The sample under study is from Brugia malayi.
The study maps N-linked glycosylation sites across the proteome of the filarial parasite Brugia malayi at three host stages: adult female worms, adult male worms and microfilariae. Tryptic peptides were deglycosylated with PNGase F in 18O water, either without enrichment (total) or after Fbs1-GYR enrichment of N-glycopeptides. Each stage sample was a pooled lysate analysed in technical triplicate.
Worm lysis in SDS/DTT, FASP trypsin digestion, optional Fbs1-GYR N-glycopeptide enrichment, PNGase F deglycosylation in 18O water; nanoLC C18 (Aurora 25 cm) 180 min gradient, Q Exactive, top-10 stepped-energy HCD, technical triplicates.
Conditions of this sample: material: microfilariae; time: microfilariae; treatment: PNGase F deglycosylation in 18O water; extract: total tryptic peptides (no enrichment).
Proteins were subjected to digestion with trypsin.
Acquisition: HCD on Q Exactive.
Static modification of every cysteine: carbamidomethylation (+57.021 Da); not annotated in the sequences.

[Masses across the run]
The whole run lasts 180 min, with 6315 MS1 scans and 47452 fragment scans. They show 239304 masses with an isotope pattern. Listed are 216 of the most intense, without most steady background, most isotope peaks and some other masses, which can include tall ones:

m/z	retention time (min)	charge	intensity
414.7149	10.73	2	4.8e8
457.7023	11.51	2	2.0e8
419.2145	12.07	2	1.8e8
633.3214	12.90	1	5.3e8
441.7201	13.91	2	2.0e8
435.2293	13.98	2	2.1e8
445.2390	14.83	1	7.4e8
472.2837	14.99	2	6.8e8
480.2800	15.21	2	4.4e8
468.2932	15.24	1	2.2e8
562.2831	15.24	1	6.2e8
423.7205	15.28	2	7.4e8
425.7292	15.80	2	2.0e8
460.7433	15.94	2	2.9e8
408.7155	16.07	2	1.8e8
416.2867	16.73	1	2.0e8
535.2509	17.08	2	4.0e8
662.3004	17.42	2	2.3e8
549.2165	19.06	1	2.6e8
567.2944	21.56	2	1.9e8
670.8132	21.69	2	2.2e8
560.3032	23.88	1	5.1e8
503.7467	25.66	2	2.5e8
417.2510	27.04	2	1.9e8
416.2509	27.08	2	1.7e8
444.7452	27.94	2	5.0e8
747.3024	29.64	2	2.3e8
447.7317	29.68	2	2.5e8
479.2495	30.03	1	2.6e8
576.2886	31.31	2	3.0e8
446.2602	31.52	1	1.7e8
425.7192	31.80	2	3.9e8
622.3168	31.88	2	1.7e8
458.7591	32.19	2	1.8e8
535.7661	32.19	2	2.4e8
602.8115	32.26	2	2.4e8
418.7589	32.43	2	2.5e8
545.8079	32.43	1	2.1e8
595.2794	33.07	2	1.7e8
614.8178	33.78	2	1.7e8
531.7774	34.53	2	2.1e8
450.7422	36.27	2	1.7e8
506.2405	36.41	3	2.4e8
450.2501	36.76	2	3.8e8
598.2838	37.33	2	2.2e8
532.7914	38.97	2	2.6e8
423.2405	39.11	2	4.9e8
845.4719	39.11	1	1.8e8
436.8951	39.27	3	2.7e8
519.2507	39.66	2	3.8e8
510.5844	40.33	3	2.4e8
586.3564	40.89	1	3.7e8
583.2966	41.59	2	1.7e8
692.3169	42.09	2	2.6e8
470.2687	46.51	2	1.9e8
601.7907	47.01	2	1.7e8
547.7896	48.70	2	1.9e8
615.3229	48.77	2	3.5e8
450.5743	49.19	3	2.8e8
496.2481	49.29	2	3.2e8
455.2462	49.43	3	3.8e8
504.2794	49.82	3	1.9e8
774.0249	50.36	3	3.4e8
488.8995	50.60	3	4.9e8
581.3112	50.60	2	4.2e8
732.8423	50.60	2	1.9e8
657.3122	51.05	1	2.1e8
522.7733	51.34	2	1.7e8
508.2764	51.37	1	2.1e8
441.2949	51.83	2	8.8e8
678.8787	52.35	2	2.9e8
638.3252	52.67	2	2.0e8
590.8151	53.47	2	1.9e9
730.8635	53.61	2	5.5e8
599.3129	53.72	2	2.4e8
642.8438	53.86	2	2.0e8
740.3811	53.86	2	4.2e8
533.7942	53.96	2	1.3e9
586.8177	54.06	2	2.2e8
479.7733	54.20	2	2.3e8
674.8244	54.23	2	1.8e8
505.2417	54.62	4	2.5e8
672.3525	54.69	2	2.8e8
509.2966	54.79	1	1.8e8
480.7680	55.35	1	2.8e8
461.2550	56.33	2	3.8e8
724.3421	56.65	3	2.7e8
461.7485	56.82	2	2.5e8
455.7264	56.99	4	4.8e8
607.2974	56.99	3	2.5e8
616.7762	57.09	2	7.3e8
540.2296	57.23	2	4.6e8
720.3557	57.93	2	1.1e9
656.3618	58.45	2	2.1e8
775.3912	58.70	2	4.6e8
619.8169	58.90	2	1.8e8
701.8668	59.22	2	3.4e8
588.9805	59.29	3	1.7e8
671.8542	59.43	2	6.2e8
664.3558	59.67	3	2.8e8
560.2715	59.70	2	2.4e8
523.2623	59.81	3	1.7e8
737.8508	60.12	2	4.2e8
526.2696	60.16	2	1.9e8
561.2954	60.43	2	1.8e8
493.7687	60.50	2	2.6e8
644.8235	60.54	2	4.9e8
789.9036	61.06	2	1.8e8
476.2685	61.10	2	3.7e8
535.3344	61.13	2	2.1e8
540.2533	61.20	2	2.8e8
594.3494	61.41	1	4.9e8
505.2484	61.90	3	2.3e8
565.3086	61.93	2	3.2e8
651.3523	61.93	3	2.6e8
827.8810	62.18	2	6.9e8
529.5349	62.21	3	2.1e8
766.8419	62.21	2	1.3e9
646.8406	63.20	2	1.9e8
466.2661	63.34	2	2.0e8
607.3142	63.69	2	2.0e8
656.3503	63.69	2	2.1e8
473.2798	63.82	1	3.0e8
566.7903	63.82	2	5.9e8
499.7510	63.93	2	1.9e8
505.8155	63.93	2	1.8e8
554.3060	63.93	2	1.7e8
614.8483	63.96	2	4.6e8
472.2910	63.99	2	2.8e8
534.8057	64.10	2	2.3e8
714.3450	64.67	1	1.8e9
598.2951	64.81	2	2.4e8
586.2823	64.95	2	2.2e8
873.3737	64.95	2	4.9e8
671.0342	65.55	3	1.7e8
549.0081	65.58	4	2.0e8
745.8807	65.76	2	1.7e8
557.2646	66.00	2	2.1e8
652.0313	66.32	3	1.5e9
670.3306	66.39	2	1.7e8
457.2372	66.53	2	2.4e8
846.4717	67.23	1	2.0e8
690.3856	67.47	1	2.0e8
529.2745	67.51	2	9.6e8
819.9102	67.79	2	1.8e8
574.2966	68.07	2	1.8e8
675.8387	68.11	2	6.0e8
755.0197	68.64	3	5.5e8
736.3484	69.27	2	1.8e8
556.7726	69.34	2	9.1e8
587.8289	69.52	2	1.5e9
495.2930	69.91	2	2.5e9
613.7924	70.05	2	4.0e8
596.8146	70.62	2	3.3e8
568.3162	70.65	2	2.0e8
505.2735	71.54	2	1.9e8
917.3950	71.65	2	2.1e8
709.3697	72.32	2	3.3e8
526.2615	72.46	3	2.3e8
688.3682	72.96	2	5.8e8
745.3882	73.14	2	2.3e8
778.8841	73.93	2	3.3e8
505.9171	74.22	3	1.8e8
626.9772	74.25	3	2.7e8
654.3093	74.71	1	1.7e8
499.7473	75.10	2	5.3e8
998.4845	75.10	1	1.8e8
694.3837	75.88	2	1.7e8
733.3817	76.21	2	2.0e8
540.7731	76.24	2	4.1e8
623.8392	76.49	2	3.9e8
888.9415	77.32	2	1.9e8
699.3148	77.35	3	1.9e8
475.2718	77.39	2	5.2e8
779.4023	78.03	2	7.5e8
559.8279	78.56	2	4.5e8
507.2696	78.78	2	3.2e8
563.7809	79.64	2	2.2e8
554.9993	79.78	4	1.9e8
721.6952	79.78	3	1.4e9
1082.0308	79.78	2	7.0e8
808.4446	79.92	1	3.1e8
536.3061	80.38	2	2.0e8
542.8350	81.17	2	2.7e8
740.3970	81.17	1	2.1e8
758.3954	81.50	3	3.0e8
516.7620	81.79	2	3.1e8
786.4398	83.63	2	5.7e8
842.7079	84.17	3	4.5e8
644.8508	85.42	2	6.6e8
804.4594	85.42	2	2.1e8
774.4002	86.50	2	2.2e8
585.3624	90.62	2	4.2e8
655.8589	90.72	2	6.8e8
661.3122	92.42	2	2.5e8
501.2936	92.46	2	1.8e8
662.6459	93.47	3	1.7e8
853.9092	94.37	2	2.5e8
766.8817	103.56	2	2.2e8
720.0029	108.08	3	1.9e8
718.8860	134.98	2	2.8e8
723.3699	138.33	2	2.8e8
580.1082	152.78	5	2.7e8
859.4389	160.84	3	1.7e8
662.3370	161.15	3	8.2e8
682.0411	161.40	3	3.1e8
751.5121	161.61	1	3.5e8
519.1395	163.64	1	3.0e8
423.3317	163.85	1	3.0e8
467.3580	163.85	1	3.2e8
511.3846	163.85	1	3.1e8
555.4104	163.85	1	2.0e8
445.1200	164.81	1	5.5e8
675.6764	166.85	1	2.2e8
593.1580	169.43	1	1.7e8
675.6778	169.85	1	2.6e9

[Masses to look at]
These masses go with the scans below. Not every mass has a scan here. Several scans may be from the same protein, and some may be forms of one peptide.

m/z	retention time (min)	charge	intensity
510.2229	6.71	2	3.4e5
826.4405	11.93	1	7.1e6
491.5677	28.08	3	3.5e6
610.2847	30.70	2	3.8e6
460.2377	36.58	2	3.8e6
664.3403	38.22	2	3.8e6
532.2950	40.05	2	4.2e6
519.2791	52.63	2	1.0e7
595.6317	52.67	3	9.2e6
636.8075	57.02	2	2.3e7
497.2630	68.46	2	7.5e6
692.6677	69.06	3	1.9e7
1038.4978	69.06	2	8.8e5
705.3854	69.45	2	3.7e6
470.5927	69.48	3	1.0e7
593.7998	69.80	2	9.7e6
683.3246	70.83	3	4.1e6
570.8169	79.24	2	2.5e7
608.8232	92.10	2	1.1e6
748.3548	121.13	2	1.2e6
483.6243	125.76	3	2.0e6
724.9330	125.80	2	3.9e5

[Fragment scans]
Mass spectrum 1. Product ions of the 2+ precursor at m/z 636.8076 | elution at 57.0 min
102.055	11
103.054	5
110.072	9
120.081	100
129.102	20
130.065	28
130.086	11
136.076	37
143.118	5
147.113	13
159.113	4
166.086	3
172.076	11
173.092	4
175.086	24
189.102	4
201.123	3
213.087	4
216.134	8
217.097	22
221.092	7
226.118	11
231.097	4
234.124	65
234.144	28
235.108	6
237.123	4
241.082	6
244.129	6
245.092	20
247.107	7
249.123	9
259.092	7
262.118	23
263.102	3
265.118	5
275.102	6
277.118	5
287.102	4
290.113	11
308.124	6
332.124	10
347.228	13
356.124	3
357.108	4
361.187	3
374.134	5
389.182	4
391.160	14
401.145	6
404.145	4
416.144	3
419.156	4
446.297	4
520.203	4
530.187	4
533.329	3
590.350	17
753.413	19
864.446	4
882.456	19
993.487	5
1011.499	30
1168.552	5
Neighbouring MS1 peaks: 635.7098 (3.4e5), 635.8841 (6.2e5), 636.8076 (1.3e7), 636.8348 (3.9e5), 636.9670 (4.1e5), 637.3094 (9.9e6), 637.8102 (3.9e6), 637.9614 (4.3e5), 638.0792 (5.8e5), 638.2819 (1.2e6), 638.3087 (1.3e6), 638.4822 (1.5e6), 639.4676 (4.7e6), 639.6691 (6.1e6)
Potential peptides:
#1 NFEEYGSVISK (0.99)
Annotated peaks: 147.113 is y1, 234.144 is y2, 347.228 is y3, 446.297 is y4, 533.329 is y5, 590.350 is y6, 753.413 is y7, 882.456 is y8, 1011.499 is y9, 262.118 is b2, 391.160 is b3, 520.203 is b4, 129.102 is y1-H2O, 130.086 is y1-NH3, 216.134 is y2-H2O, 864.446 is y8-H2O, 993.487 is y9-H2O, 245.092 is b2-NH3, 374.134 is b3-NH3, 234.124 is a2, 201.123 is int IS, 221.092 is int YG, 226.118 is int GSV-H2O, 231.097 is int EE-CO, 241.082 is int EE-H2O, 244.129 is int GSV, 249.123 is int FE-CO, 259.092 is int EE, 277.118 is int FE, 290.113 is int YGS-H2O, 308.124 is int YGS, 102.055 is E immonium, 120.081 is F immonium, 136.076 is Y immonium

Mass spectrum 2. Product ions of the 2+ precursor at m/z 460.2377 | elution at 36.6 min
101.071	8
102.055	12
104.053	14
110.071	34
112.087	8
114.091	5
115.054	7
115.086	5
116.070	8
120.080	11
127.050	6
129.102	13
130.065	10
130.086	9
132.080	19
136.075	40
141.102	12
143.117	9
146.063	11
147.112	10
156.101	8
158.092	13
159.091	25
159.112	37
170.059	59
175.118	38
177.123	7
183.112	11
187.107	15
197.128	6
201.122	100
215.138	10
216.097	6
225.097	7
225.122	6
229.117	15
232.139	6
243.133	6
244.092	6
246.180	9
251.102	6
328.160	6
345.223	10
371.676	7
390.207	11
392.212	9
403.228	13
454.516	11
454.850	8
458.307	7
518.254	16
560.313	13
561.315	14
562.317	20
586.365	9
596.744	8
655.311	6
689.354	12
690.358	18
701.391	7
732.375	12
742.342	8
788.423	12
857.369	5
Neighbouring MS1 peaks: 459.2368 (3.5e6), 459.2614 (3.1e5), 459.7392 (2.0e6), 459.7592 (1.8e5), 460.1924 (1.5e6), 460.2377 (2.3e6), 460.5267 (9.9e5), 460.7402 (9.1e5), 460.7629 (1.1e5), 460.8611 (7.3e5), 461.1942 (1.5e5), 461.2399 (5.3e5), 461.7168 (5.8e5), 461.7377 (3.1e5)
Potential peptides:
#1 MSDQIIGR (0.90)
Annotated peaks: 175.118 is y1, 232.139 is y2, 345.223 is y3, 458.307 is y4, 586.365 is y5, 701.391 is y6, 788.423 is y7, 158.092 is y1-NH3, 101.071 is Q immonium, 104.053 is M immonium, 112.087 is R-NH3 immonium

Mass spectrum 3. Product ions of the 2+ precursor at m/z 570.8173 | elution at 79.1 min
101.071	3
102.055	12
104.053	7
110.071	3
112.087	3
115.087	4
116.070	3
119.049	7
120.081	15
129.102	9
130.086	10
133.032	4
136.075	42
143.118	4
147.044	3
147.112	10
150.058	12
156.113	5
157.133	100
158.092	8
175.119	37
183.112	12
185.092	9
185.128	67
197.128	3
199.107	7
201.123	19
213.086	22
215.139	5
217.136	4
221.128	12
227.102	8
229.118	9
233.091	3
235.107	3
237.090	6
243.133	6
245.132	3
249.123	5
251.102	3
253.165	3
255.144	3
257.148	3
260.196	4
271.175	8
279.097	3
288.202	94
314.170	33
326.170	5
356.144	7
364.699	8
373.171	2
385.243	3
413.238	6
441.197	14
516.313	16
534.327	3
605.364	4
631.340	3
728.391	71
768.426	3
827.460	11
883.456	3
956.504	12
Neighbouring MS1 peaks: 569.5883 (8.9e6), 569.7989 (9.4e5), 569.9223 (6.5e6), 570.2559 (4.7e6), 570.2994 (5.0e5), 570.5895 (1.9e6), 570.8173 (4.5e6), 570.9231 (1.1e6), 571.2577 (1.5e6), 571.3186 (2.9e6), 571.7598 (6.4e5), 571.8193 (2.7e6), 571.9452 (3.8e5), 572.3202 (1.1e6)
Potential peptides:
#1 ALEVPDIDIR (0.99)
Annotated peaks: 175.119 is y1, 288.202 is y2, 516.313 is y4, 631.340 is y5, 728.391 is y6, 364.699 is y6++, 827.460 is y7, 956.504 is y8, 185.128 is b2, 314.170 is b3, 413.238 is b4, 158.092 is y1-NH3, 271.175 is y2-NH3, 157.133 is a2, 385.243 is a4, 185.092 is int PD-CO, 197.128 is int VP, 201.123 is int EV-CO, 213.086 is int PD, 215.139 is int LE-CO, 229.118 is int EV, 243.133 is int LE, 326.170 is int EVP, 441.197 is int EVPD, 102.055 is E immonium, 112.087 is R-NH3 immonium

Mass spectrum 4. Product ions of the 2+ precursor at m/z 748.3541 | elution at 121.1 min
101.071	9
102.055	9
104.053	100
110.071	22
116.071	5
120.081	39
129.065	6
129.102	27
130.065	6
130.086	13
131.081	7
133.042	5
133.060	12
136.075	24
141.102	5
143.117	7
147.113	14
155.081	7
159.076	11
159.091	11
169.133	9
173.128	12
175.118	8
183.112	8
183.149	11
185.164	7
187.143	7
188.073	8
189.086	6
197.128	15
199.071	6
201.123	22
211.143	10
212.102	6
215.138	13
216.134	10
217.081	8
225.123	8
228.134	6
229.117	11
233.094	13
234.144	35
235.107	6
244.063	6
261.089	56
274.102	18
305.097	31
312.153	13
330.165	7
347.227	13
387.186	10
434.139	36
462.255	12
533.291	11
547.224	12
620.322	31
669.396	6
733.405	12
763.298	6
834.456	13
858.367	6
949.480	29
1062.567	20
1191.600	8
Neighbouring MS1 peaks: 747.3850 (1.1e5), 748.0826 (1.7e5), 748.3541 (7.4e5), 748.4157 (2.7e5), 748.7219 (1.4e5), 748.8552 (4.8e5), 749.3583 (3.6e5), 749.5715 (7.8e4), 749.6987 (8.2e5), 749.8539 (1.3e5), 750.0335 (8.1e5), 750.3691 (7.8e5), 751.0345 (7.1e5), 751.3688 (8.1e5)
Potential peptides:
#1 [Acetyl]-MMELDTLSADISK (0.99)
Annotated peaks: 147.113 is y1, 234.144 is y2, 347.227 is y3, 462.255 is y4, 533.291 is y5, 620.322 is y6, 733.405 is y7, 834.456 is y8, 949.480 is y9, 1062.567 is y10, 1191.600 is y11, 305.097 is b2, 434.139 is b3, 547.224 is b4, 763.298 is b6, 129.102 is y1-H2O, 130.086 is y1-NH3, 216.134 is y2-H2O, 858.367 is b7-H2O, 131.081 is int SA-CO, 159.076 is int SA, 173.128 is int LS-CO, 183.112 is int LS-H2O, 187.143 is int TL-CO, 189.086 is int DT-CO, 197.128 is int TL-H2O, 199.071 is int DT-H2O, 201.123 is int LS, 215.138 is int TL, 217.081 is int DT, 229.117 is int LD, 233.094 is int ME-CO, 261.089 is int ME, 274.102 is int SAD, 312.153 is int LDT-H2O, 330.165 is int LDT, 387.186 is int LSAD, 102.055 is E immonium, 104.053 is M immonium

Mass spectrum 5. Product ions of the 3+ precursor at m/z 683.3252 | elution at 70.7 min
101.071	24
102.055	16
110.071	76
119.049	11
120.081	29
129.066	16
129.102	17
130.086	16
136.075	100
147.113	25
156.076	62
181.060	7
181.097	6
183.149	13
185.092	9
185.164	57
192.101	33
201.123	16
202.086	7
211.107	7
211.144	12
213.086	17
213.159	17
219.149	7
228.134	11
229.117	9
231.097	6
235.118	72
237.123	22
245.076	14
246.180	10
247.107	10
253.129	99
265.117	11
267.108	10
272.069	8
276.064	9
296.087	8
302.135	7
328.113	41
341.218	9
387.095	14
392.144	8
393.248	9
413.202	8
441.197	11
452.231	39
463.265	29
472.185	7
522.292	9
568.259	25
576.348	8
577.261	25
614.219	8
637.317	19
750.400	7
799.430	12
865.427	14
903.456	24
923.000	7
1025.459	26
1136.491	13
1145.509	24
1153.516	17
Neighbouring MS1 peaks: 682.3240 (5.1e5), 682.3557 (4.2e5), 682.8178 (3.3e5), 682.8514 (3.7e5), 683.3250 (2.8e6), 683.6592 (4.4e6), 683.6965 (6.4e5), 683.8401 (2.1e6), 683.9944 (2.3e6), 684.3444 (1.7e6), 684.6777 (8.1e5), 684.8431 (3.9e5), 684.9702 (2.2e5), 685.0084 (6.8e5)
Potential peptides:
#1 YTEALHETAEPDDLPLPH (0.90)
Annotated peaks: 156.076 is y1, 253.129 is y2, 463.265 is y4, 576.348 is y5, 903.456 is y8, 452.231 is y8++, 265.117 is b2, 1145.509 is b10, 235.118 is y2-H2O, 247.107 is b2-H2O, 237.123 is a2, 302.135 is int TEA, 328.113 is int PDD, 441.197 is int PDDL, 102.055 is E immonium, 110.071 is H immonium, 136.075 is Y immonium

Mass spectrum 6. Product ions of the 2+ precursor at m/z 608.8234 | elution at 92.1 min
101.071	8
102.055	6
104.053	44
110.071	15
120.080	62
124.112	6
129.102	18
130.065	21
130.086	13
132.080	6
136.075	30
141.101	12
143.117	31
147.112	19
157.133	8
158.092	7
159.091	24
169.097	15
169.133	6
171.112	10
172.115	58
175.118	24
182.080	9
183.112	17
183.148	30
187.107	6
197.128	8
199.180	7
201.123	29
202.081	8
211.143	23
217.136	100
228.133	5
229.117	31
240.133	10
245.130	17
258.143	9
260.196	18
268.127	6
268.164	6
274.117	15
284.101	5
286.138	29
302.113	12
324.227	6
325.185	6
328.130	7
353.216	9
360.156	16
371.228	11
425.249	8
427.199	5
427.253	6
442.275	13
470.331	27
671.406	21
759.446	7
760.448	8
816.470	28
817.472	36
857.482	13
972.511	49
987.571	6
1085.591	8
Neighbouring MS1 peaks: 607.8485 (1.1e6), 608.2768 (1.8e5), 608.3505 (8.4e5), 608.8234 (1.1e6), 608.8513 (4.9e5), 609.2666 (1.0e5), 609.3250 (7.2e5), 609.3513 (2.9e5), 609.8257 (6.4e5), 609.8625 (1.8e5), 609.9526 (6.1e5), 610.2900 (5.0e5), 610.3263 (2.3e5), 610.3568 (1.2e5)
Potential peptides:
#1 MLDWSNPLLK (0.99)
Annotated peaks: 147.112 is y1, 260.196 is y2, 470.331 is y4, 671.406 is y6, 857.482 is y7, 972.511 is y8, 1085.591 is y9, 245.130 is b2, 360.156 is b3, 129.102 is y1-H2O, 130.086 is y1-NH3, 217.136 is a2, 324.227 is int PLL, 325.185 is int NPL, 104.053 is M immonium, 159.091 is W immonium

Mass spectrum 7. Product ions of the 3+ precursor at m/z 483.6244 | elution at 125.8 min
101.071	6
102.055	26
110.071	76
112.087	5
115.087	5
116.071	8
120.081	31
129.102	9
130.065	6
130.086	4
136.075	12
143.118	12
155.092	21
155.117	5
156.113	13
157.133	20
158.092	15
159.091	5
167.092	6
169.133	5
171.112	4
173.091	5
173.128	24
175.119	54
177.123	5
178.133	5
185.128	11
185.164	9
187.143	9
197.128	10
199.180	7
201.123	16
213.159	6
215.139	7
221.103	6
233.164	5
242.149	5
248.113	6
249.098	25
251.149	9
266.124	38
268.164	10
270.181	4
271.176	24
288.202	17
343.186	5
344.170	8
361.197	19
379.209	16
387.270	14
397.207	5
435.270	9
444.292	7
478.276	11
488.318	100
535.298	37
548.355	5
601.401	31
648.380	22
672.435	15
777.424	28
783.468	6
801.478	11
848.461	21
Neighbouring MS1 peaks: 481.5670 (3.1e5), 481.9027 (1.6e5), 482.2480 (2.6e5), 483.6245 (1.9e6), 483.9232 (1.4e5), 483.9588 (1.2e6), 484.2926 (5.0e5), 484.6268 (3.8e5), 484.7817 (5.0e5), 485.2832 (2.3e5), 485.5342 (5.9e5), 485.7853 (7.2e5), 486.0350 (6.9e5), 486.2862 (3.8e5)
Potential peptides:
#1 HQLVGLEAITVLR (0.99)
Annotated peaks: 175.119 is y1, 288.202 is y2, 387.270 is y3, 488.318 is y4, 601.401 is y5, 672.435 is y6, 801.478 is y7, 266.124 is b2, 379.209 is b3, 478.276 is b4, 535.298 is b5, 648.380 is b6, 777.424 is b7, 848.461 is b8, 158.092 is y1-NH3, 271.176 is y2-NH3, 783.468 is y7-H2O, 248.113 is b2-H2O, 249.098 is b2-NH3, 361.197 is b3-H2O, 143.118 is int GL-CO, 157.133 is int AI-CO, 171.112 is int GL, 173.128 is int TV-CO, 185.128 is int AI, 185.164 is int LV-CO, 187.143 is int IT-CO, 197.128 is int IT-H2O, 201.123 is int TV, 213.159 is int LV, 215.139 is int IT, 242.149 is int QL, 270.181 is int LVG, 101.071 is Q immonium, 102.055 is E immonium, 110.071 is H immonium, 112.087 is R-NH3 immonium

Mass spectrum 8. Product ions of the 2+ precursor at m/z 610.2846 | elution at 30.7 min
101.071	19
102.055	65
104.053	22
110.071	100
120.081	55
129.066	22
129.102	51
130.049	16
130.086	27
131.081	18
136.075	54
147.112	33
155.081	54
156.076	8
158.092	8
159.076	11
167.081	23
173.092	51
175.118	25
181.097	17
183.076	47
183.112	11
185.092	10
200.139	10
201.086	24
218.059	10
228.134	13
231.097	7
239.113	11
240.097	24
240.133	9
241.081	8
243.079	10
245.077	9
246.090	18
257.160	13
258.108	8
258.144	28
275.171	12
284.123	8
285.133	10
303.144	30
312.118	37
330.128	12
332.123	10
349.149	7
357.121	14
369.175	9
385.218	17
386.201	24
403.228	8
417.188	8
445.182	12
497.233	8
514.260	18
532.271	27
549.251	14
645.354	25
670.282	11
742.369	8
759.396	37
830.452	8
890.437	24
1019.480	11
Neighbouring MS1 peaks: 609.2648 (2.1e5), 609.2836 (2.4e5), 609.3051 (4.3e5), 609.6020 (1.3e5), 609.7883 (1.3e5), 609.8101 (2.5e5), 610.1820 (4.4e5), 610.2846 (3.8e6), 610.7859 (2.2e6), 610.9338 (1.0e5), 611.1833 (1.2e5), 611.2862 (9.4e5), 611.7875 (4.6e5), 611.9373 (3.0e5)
Potential peptides:
#1 EAEMNLEQQK (0.99)
Annotated peaks: 147.112 is y1, 275.171 is y2, 403.228 is y3, 532.271 is y4, 645.354 is y5, 759.396 is y6, 890.437 is y7, 1019.480 is y8, 201.086 is b2, 330.128 is b3, 129.102 is y1-H2O, 130.086 is y1-NH3, 257.160 is y2-H2O, 258.144 is y2-NH3, 385.218 is y3-H2O, 386.201 is y3-NH3, 514.260 is y4-H2O, 742.369 is y6-NH3, 183.076 is b2-H2O, 312.118 is b3-H2O, 670.282 is b6-H2O, 102.055 is a1, 173.092 is a2, 200.139 is int NL-CO, 228.134 is int NL, 240.097 is int EQ-H2O, 246.090 is int MN, 258.108 is int EQ, 101.071 is Q immonium, 104.053 is M immonium

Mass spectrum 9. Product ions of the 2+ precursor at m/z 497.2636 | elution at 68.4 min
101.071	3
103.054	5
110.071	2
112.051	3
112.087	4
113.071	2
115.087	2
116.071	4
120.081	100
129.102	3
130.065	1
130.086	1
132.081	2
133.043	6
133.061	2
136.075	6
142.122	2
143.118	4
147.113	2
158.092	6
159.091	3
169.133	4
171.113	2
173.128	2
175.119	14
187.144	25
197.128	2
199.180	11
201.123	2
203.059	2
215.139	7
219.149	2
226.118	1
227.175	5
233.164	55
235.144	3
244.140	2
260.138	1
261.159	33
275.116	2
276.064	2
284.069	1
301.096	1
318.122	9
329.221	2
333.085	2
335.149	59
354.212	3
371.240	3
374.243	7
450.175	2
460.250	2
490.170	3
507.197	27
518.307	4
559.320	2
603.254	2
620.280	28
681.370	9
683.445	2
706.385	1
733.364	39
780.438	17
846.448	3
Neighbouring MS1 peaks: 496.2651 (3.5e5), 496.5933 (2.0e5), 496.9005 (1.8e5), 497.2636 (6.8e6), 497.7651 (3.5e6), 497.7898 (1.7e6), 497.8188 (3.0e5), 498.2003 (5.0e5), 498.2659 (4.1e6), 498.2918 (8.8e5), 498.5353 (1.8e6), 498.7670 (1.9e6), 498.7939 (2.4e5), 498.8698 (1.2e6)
Potential peptides:
#1 FLLIGDCR (0.99)
Annotated peaks: 175.119 is y1, 335.149 is y2, 450.175 is y3, 507.197 is y4, 620.280 is y5, 733.364 is y6, 846.448 is y7, 261.159 is b2, 374.243 is b3, 158.092 is y1-NH3, 318.122 is y2-NH3, 490.170 is y4-NH3, 603.254 is y5-NH3, 233.164 is a2, 143.118 is int IG-CO, 171.113 is int IG, 199.180 is int LL-CO, 227.175 is int LL, 276.064 is int DC, 333.085 is int GDC, 112.087 is R-NH3 immonium, 120.081 is F immonium, 133.043 is C(cam) immonium

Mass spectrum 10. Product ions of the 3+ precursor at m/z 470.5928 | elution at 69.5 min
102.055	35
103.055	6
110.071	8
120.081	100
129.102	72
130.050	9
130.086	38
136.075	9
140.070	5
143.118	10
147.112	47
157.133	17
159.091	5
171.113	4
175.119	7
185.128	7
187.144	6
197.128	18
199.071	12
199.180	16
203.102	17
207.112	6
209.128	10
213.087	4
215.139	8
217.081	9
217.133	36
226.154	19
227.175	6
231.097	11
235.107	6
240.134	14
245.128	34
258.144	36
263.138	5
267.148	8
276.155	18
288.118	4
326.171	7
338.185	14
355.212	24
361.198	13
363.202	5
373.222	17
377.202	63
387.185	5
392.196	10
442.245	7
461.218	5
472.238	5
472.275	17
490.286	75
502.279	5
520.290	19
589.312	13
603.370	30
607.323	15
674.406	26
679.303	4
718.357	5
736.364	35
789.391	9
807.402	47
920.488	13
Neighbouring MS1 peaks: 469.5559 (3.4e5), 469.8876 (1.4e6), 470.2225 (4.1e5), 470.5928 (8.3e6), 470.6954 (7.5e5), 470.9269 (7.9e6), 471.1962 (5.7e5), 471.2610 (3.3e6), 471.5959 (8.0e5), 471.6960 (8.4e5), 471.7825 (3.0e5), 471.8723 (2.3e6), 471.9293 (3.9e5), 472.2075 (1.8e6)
Potential peptides:
#1 KPFFSEALLTEK (0.99)
Annotated peaks: 147.112 is y1, 276.155 is y2, 377.202 is y3, 490.286 is y4, 603.370 is y5, 674.406 is y6, 226.154 is b2, 373.222 is b3, 520.290 is b4, 607.323 is b5, 736.364 is b6, 807.402 is b7, 920.488 is b8, 129.102 is y1-H2O, 130.086 is y1-NH3, 258.144 is y2-H2O, 472.275 is y4-H2O, 209.128 is b2-NH3, 355.212 is b3-H2O, 502.279 is b4-H2O, 589.312 is b5-H2O, 718.357 is b6-H2O, 789.391 is b7-H2O, 157.133 is int AL-CO, 185.128 is int AL, 187.144 is int LT-CO, 197.128 is int LT-H2O, 199.071 is int SE-H2O, 199.180 is int LL-CO, 203.102 is int TE-CO, 207.112 is int FS-CO, 213.087 is int TE-H2O, 215.139 is int LT, 217.081 is int SE, 217.133 is int PF-CO, 227.175 is int LL, 231.097 is int TE, 235.107 is int FS, 245.128 is int PF, 288.118 is int SEA, 392.196 is int PFF, 679.303 is int PFFSEA, 102.055 is E immonium, 120.081 is F immonium

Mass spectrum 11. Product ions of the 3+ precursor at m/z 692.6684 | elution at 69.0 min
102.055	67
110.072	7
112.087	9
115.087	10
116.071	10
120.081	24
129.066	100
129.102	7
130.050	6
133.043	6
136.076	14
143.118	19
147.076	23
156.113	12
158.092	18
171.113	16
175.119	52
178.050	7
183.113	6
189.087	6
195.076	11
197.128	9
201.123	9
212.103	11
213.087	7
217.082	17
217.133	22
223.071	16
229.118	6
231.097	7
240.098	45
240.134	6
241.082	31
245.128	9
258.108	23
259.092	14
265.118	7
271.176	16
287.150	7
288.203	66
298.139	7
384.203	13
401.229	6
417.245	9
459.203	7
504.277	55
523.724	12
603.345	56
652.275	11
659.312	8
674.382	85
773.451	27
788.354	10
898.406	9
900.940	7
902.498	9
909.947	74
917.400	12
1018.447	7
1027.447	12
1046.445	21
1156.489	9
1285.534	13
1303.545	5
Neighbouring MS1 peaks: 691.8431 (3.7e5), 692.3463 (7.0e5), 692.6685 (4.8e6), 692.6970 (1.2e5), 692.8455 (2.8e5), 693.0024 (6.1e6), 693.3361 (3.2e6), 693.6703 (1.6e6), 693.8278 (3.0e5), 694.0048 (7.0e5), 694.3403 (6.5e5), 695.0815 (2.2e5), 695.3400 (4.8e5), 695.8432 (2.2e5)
Potential peptides:
#1 EQPFREEEEEVAVSEIR (0.99)
Annotated peaks: 175.119 is y1, 288.203 is y2, 417.245 is y3, 504.277 is y4, 603.345 is y5, 674.382 is y6, 773.451 is y7, 902.498 is y8, 909.947 is y15++, 258.108 is b2, 1303.545 is b10, 652.275 is b10++, 158.092 is y1-NH3, 271.176 is y2-NH3, 900.940 is y15-H2O++, 240.098 is b2-H2O, 241.082 is b2-NH3, 898.406 is b7-H2O, 1027.447 is b8-H2O, 1156.489 is b9-H2O, 1285.534 is b10-H2O, 102.055 is a1, 143.118 is int VA-CO, 171.113 is int VA, 189.087 is int SE-CO, 201.123 is int EV-CO, 217.082 is int SE, 217.133 is int PF-CO, 229.118 is int EV, 231.097 is int EE-CO, 245.128 is int PF, 259.092 is int EE, 401.229 is int PFR, 659.312 is int PFREE, 788.354 is int PFREEE, 112.087 is R-NH3 immonium, 120.081 is F immonium

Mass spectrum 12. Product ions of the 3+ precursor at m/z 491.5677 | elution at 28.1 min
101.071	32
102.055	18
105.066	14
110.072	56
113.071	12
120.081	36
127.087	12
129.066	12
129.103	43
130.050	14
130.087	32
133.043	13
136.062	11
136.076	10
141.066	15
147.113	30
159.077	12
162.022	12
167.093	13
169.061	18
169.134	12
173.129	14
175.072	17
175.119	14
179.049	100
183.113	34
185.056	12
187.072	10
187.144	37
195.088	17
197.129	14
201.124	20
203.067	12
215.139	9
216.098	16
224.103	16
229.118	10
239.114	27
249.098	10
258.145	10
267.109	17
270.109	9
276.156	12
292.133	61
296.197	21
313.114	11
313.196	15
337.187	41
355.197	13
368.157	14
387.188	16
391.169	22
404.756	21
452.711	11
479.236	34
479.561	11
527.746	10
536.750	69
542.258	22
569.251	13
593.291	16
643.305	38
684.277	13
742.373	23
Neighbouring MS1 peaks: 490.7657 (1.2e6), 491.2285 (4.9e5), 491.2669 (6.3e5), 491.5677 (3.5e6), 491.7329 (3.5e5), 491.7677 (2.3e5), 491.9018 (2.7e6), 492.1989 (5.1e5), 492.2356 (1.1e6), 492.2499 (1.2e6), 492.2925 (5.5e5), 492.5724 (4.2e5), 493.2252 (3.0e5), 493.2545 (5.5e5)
Potential peptides:
#1 EGTLDSQVTHEEK (0.99)
Annotated peaks: 147.113 is y1, 276.156 is y2, 542.258 is y4, 643.305 is y5, 742.373 is y6, 479.236 is y8++, 536.750 is y9++, 593.291 is y10++, 187.072 is b2, 129.103 is y1-H2O, 130.087 is y1-NH3, 258.145 is y2-H2O, 387.188 is y3-H2O, 527.746 is y9-H2O++, 169.061 is b2-H2O, 270.109 is b3-H2O, 102.055 is a1, 159.077 is a2, 368.157 is int THE, 101.071 is Q immonium, 110.072 is H immonium

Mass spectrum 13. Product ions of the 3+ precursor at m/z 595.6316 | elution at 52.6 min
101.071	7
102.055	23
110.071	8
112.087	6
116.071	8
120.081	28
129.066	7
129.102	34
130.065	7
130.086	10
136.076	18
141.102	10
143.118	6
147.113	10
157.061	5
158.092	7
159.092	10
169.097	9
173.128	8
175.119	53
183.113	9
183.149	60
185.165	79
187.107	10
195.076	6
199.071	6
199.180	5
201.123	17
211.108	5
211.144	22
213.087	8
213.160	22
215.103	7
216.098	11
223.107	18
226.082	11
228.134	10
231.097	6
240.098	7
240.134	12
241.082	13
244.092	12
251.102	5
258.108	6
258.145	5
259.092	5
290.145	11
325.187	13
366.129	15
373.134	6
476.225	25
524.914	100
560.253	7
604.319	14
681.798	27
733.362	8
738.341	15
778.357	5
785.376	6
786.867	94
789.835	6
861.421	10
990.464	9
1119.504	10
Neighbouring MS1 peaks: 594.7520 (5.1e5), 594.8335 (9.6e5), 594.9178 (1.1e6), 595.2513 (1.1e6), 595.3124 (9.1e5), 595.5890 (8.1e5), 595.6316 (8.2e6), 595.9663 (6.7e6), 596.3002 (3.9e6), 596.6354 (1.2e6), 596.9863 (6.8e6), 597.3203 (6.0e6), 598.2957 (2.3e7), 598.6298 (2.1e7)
Potential peptides:
#1 IVPLNEEEQEKWDR (0.99)
Annotated peaks: 175.119 is y1, 290.145 is y2, 476.225 is y3, 604.319 is y4, 733.362 is y5, 861.421 is y6, 990.464 is y7, 1119.504 is y8, 560.253 is y8++, 681.798 is y10++, 738.341 is y11++, 786.867 is y12++, 524.914 is y12+++, 213.160 is b2, 158.092 is y1-NH3, 778.357 is y12-NH3++, 185.165 is a2, 325.187 is int PLN, 373.134 is int NEE, 101.071 is Q immonium, 102.055 is E immonium, 112.087 is R-NH3 immonium, 159.092 is W immonium

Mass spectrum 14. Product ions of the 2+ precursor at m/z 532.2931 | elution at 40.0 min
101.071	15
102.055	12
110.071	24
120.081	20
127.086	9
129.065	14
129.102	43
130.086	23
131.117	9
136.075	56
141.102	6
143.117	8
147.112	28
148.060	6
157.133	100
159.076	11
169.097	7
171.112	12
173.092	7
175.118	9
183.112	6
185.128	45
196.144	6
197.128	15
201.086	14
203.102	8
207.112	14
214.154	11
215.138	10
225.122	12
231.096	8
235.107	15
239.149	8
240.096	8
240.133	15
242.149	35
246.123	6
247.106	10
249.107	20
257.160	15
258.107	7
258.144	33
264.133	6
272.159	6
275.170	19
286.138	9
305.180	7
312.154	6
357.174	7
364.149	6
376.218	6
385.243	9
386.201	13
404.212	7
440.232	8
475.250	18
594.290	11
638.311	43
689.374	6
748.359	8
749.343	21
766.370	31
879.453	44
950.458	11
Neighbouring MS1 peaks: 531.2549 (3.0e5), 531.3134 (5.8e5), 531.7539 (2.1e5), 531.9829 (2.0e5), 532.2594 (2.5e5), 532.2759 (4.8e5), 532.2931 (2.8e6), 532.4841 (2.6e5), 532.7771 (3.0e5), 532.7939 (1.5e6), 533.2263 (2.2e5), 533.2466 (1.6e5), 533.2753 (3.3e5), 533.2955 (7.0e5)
Potential peptides:
#1 AIIQYAEQK (0.99)
Annotated peaks: 147.112 is y1, 275.170 is y2, 404.212 is y3, 475.250 is y4, 638.311 is y5, 766.370 is y6, 879.453 is y7, 440.232 is y7++, 185.128 is b2, 129.102 is y1-H2O, 130.086 is y1-NH3, 257.160 is y2-H2O, 258.144 is y2-NH3, 386.201 is y3-H2O, 748.359 is y6-H2O, 749.343 is y6-NH3, 157.133 is a2, 173.092 is int AE-CO, 201.086 is int AE, 207.112 is int YA-CO, 214.154 is int IQ-CO, 235.107 is int YA, 240.096 is int EQ-H2O, 242.149 is int IQ, 258.107 is int EQ, 364.149 is int YAE, 101.071 is Q immonium, 102.055 is E immonium, 136.075 is Y immonium

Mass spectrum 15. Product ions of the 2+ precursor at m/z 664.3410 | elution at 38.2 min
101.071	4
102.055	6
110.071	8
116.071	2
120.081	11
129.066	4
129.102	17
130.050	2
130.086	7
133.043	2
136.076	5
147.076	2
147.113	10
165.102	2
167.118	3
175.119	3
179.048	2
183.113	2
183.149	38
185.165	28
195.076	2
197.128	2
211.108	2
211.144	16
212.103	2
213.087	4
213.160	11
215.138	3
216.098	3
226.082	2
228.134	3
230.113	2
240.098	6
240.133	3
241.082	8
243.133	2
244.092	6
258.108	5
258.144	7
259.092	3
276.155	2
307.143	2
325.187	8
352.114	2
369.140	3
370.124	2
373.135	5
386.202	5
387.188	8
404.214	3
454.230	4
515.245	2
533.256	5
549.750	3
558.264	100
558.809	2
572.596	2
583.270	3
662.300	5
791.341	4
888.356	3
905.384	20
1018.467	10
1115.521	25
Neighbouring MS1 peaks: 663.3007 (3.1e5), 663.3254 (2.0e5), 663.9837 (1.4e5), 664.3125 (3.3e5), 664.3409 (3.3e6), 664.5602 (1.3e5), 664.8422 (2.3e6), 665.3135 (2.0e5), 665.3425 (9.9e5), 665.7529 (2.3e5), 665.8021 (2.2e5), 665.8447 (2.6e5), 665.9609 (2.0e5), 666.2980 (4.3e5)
Compared with scan 13, this peptide measures about 457.21 Da lighter. Shared peaks include scan 13's b2. Shifted by that mass: that scan's y4 to 147.113 (y1 here), y5 to 276.155 (y2 here), y6 to 404.214 (y3 here), y7 to 533.256 (y4 here), y8 to 662.300 (y5 here).
Potential peptides:
#1 IVPLNEEEQEK (0.99)
Annotated peaks: 147.113 is y1, 276.155 is y2, 404.214 is y3, 533.256 is y4, 662.300 is y5, 791.341 is y6, 905.384 is y7, 1018.467 is y8, 1115.521 is y9, 558.264 is y9++, 213.160 is b2, 129.102 is y1-H2O, 130.086 is y1-NH3, 258.144 is y2-H2O, 386.202 is y3-H2O, 387.188 is y3-NH3, 515.245 is y4-H2O, 888.356 is y7-NH3, 549.750 is y9-NH3++, 185.165 is a2, 183.149 is int PL-CO, 197.128 is int VP, 211.144 is int PL, 216.098 is int NE-CO, 226.082 is int NE-H2O, 228.134 is int LN, 230.113 is int EQ-CO, 240.098 is int EQ-H2O, 241.082 is int EE-H2O, 244.092 is int NE, 258.108 is int EQ, 259.092 is int EE, 325.187 is int PLN, 373.135 is int NEE, 454.230 is int PLNE, 583.270 is int PLNEE, 101.071 is Q immonium, 102.055 is E immonium

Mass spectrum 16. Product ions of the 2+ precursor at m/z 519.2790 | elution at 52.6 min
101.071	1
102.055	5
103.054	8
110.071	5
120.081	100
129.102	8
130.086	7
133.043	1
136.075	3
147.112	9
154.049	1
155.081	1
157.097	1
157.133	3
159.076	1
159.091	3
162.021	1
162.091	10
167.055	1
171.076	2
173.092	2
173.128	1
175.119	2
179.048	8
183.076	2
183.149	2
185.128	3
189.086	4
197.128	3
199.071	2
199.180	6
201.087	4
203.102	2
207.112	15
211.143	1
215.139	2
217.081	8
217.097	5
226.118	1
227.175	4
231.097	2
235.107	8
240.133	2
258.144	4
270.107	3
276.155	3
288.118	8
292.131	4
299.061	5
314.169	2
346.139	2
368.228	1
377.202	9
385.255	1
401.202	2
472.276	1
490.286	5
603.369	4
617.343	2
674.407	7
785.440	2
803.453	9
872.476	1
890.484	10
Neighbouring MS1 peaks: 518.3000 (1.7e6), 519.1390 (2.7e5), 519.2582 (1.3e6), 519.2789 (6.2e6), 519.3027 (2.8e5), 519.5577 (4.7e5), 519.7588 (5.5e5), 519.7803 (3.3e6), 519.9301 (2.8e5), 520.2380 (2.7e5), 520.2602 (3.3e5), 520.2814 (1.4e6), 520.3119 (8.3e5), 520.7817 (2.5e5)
Compared with scan 10, the neutral mass is about 372.21 Da lighter. Recurring here: that scan's y1, y2, y3, y4, y5 and y6. Shifted by that mass: scan 10's b5 to 235.107 (b2 here).
Potential peptides:
#1 FSEALLTEK (0.99)
Annotated peaks: 147.112 is y1, 276.155 is y2, 377.202 is y3, 490.286 is y4, 603.369 is y5, 674.407 is y6, 803.453 is y7, 890.484 is y8, 235.107 is b2, 129.102 is y1-H2O, 130.086 is y1-NH3, 258.144 is y2-H2O, 472.276 is y4-H2O, 785.440 is y7-H2O, 872.476 is y8-H2O, 217.097 is b2-H2O, 346.139 is b3-H2O, 207.112 is a2, 157.133 is int AL-CO, 173.092 is int EA-CO, 183.076 is int EA-H2O, 185.128 is int AL, 189.086 is int SE-CO, 197.128 is int LT-H2O, 199.071 is int SE-H2O, 199.180 is int LL-CO, 201.087 is int EA, 203.102 is int TE-CO, 215.139 is int LT, 217.081 is int SE, 227.175 is int LL, 231.097 is int TE, 270.107 is int SEA-H2O, 288.118 is int SEA, 314.169 is int EAL, 401.202 is int SEAL, 102.055 is E immonium, 120.081 is F immonium

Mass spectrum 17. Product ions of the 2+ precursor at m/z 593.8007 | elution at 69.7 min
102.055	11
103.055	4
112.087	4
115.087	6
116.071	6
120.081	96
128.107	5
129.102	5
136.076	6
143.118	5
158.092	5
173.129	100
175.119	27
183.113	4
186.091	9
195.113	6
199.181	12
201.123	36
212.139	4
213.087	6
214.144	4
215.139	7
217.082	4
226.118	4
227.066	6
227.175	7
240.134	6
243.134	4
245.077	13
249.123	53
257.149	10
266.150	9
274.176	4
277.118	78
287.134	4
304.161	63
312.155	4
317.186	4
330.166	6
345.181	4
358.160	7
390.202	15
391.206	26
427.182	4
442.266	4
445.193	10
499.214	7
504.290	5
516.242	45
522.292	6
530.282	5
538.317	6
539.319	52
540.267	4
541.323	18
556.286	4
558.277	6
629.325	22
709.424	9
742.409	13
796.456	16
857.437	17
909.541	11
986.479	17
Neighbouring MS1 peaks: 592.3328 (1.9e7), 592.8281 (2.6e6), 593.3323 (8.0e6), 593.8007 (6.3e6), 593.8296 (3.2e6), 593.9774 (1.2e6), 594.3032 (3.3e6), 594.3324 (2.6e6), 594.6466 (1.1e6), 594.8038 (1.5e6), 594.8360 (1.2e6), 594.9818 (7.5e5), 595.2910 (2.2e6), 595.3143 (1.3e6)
Potential peptides:
#1 SLEDIIPDER (0.99)
Annotated peaks: 175.119 is y1, 304.161 is y2, 516.242 is y4, 629.325 is y5, 742.409 is y6, 857.437 is y7, 986.479 is y8, 201.123 is b2, 330.166 is b3, 445.193 is b4, 558.277 is b5, 158.092 is y1-NH3, 287.134 is y2-NH3, 499.214 is y4-NH3, 183.113 is b2-H2O, 312.155 is b3-H2O, 427.182 is b4-H2O, 540.267 is b5-H2O, 173.129 is a2, 530.282 is a5, 199.181 is int II-CO, 213.087 is int PD, 215.139 is int LE-CO, 217.082 is int ED-CO, 227.066 is int ED-H2O, 227.175 is int II, 243.134 is int LE, 245.077 is int ED, 358.160 is int LED, 102.055 is E immonium, 112.087 is R-NH3 immonium

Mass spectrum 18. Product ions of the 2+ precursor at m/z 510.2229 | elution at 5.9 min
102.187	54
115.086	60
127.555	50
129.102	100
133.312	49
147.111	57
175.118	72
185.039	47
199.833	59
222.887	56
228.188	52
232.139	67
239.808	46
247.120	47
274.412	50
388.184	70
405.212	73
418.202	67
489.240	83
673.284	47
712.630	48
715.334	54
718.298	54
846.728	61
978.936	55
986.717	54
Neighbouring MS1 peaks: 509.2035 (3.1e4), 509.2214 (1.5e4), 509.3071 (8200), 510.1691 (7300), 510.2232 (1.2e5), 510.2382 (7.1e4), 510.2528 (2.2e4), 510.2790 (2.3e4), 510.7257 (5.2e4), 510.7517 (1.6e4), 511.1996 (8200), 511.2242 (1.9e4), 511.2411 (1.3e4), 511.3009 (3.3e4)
Potential peptides:
#1 TDNEAAADGR (0.99)
Annotated peaks: 175.118 is y1, 232.139 is y2, 418.202 is y4, 489.240 is y5

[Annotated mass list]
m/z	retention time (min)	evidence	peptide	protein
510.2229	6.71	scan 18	TDNEAAADGR	Bma-unc-44
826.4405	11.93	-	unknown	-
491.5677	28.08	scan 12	EGTLDSQVTHEEK	Bma-unc-44
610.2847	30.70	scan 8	EAEMNLEQQK	Bma-unc-44
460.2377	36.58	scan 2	MSDQIIGR	Heat shock factor binding protein 1, putative (A8NQ42)
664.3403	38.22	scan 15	IVPLNEEEQEK	Bma-unc-44
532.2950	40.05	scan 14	AIIQYAEQK	bma-pnn-1
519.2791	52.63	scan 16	FSEALLTEK	Bma-unc-44
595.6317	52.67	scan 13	IVPLNEEEQEKWDR	Bma-unc-44
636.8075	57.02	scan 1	NFEEYGSVISK	Bma-unc-44
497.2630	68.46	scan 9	FLLIGDCR	bma-clc-5
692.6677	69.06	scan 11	EQPFREEEEEVAVSEIR	Bma-unc-44
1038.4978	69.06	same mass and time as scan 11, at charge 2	EQPFREEEEEVAVSEIR	Bma-unc-44
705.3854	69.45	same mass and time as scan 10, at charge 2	KPFFSEALLTEK	Bma-unc-44
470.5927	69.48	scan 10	KPFFSEALLTEK	Bma-unc-44
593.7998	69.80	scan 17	SLEDIIPDER	Bma-unc-44
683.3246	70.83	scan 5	YTEALHETAEPDDLPLPH	Bma-unc-44
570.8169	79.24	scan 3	ALEVPDIDIR	Bma-unc-44
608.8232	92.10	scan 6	MLDWSNPLLK	bma-clc-5
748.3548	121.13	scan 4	[Acetyl]-MMELDTLSADISK	bma-pnn-1
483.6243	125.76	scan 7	HQLVGLEAITVLR	Bma-unc-44
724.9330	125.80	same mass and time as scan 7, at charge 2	HQLVGLEAITVLR	Bma-unc-44

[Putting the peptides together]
- Scans 1, 3, 5, 7, 8, 10, 11, 12, 13, 15, 16, 17 and 18: 13 peptides of BMA-UNC-44, isoform h (Bma-unc-44, A0A0J9XLP7). These scans cover residues 1403-1412, 1449-1478, 1493-1502, 1506-1518, 1619-1635, 1683-1696, 1700-1709, 1713-1725 and 2212-2232 of its 5679 residues.
- Scans 4 and 14: 2 peptides of Bm8901 (bma-pnn-1, A0A0J9Y9J7). These scans cover residues 1-13 and 213-221 of its 400 residues.
- Scans 6 and 9: 2 peptides of BMA-CLC-5 (bma-clc-5, A0A0H5S3A9). These scans cover residues 1-10 and 81-88 of its 296 residues.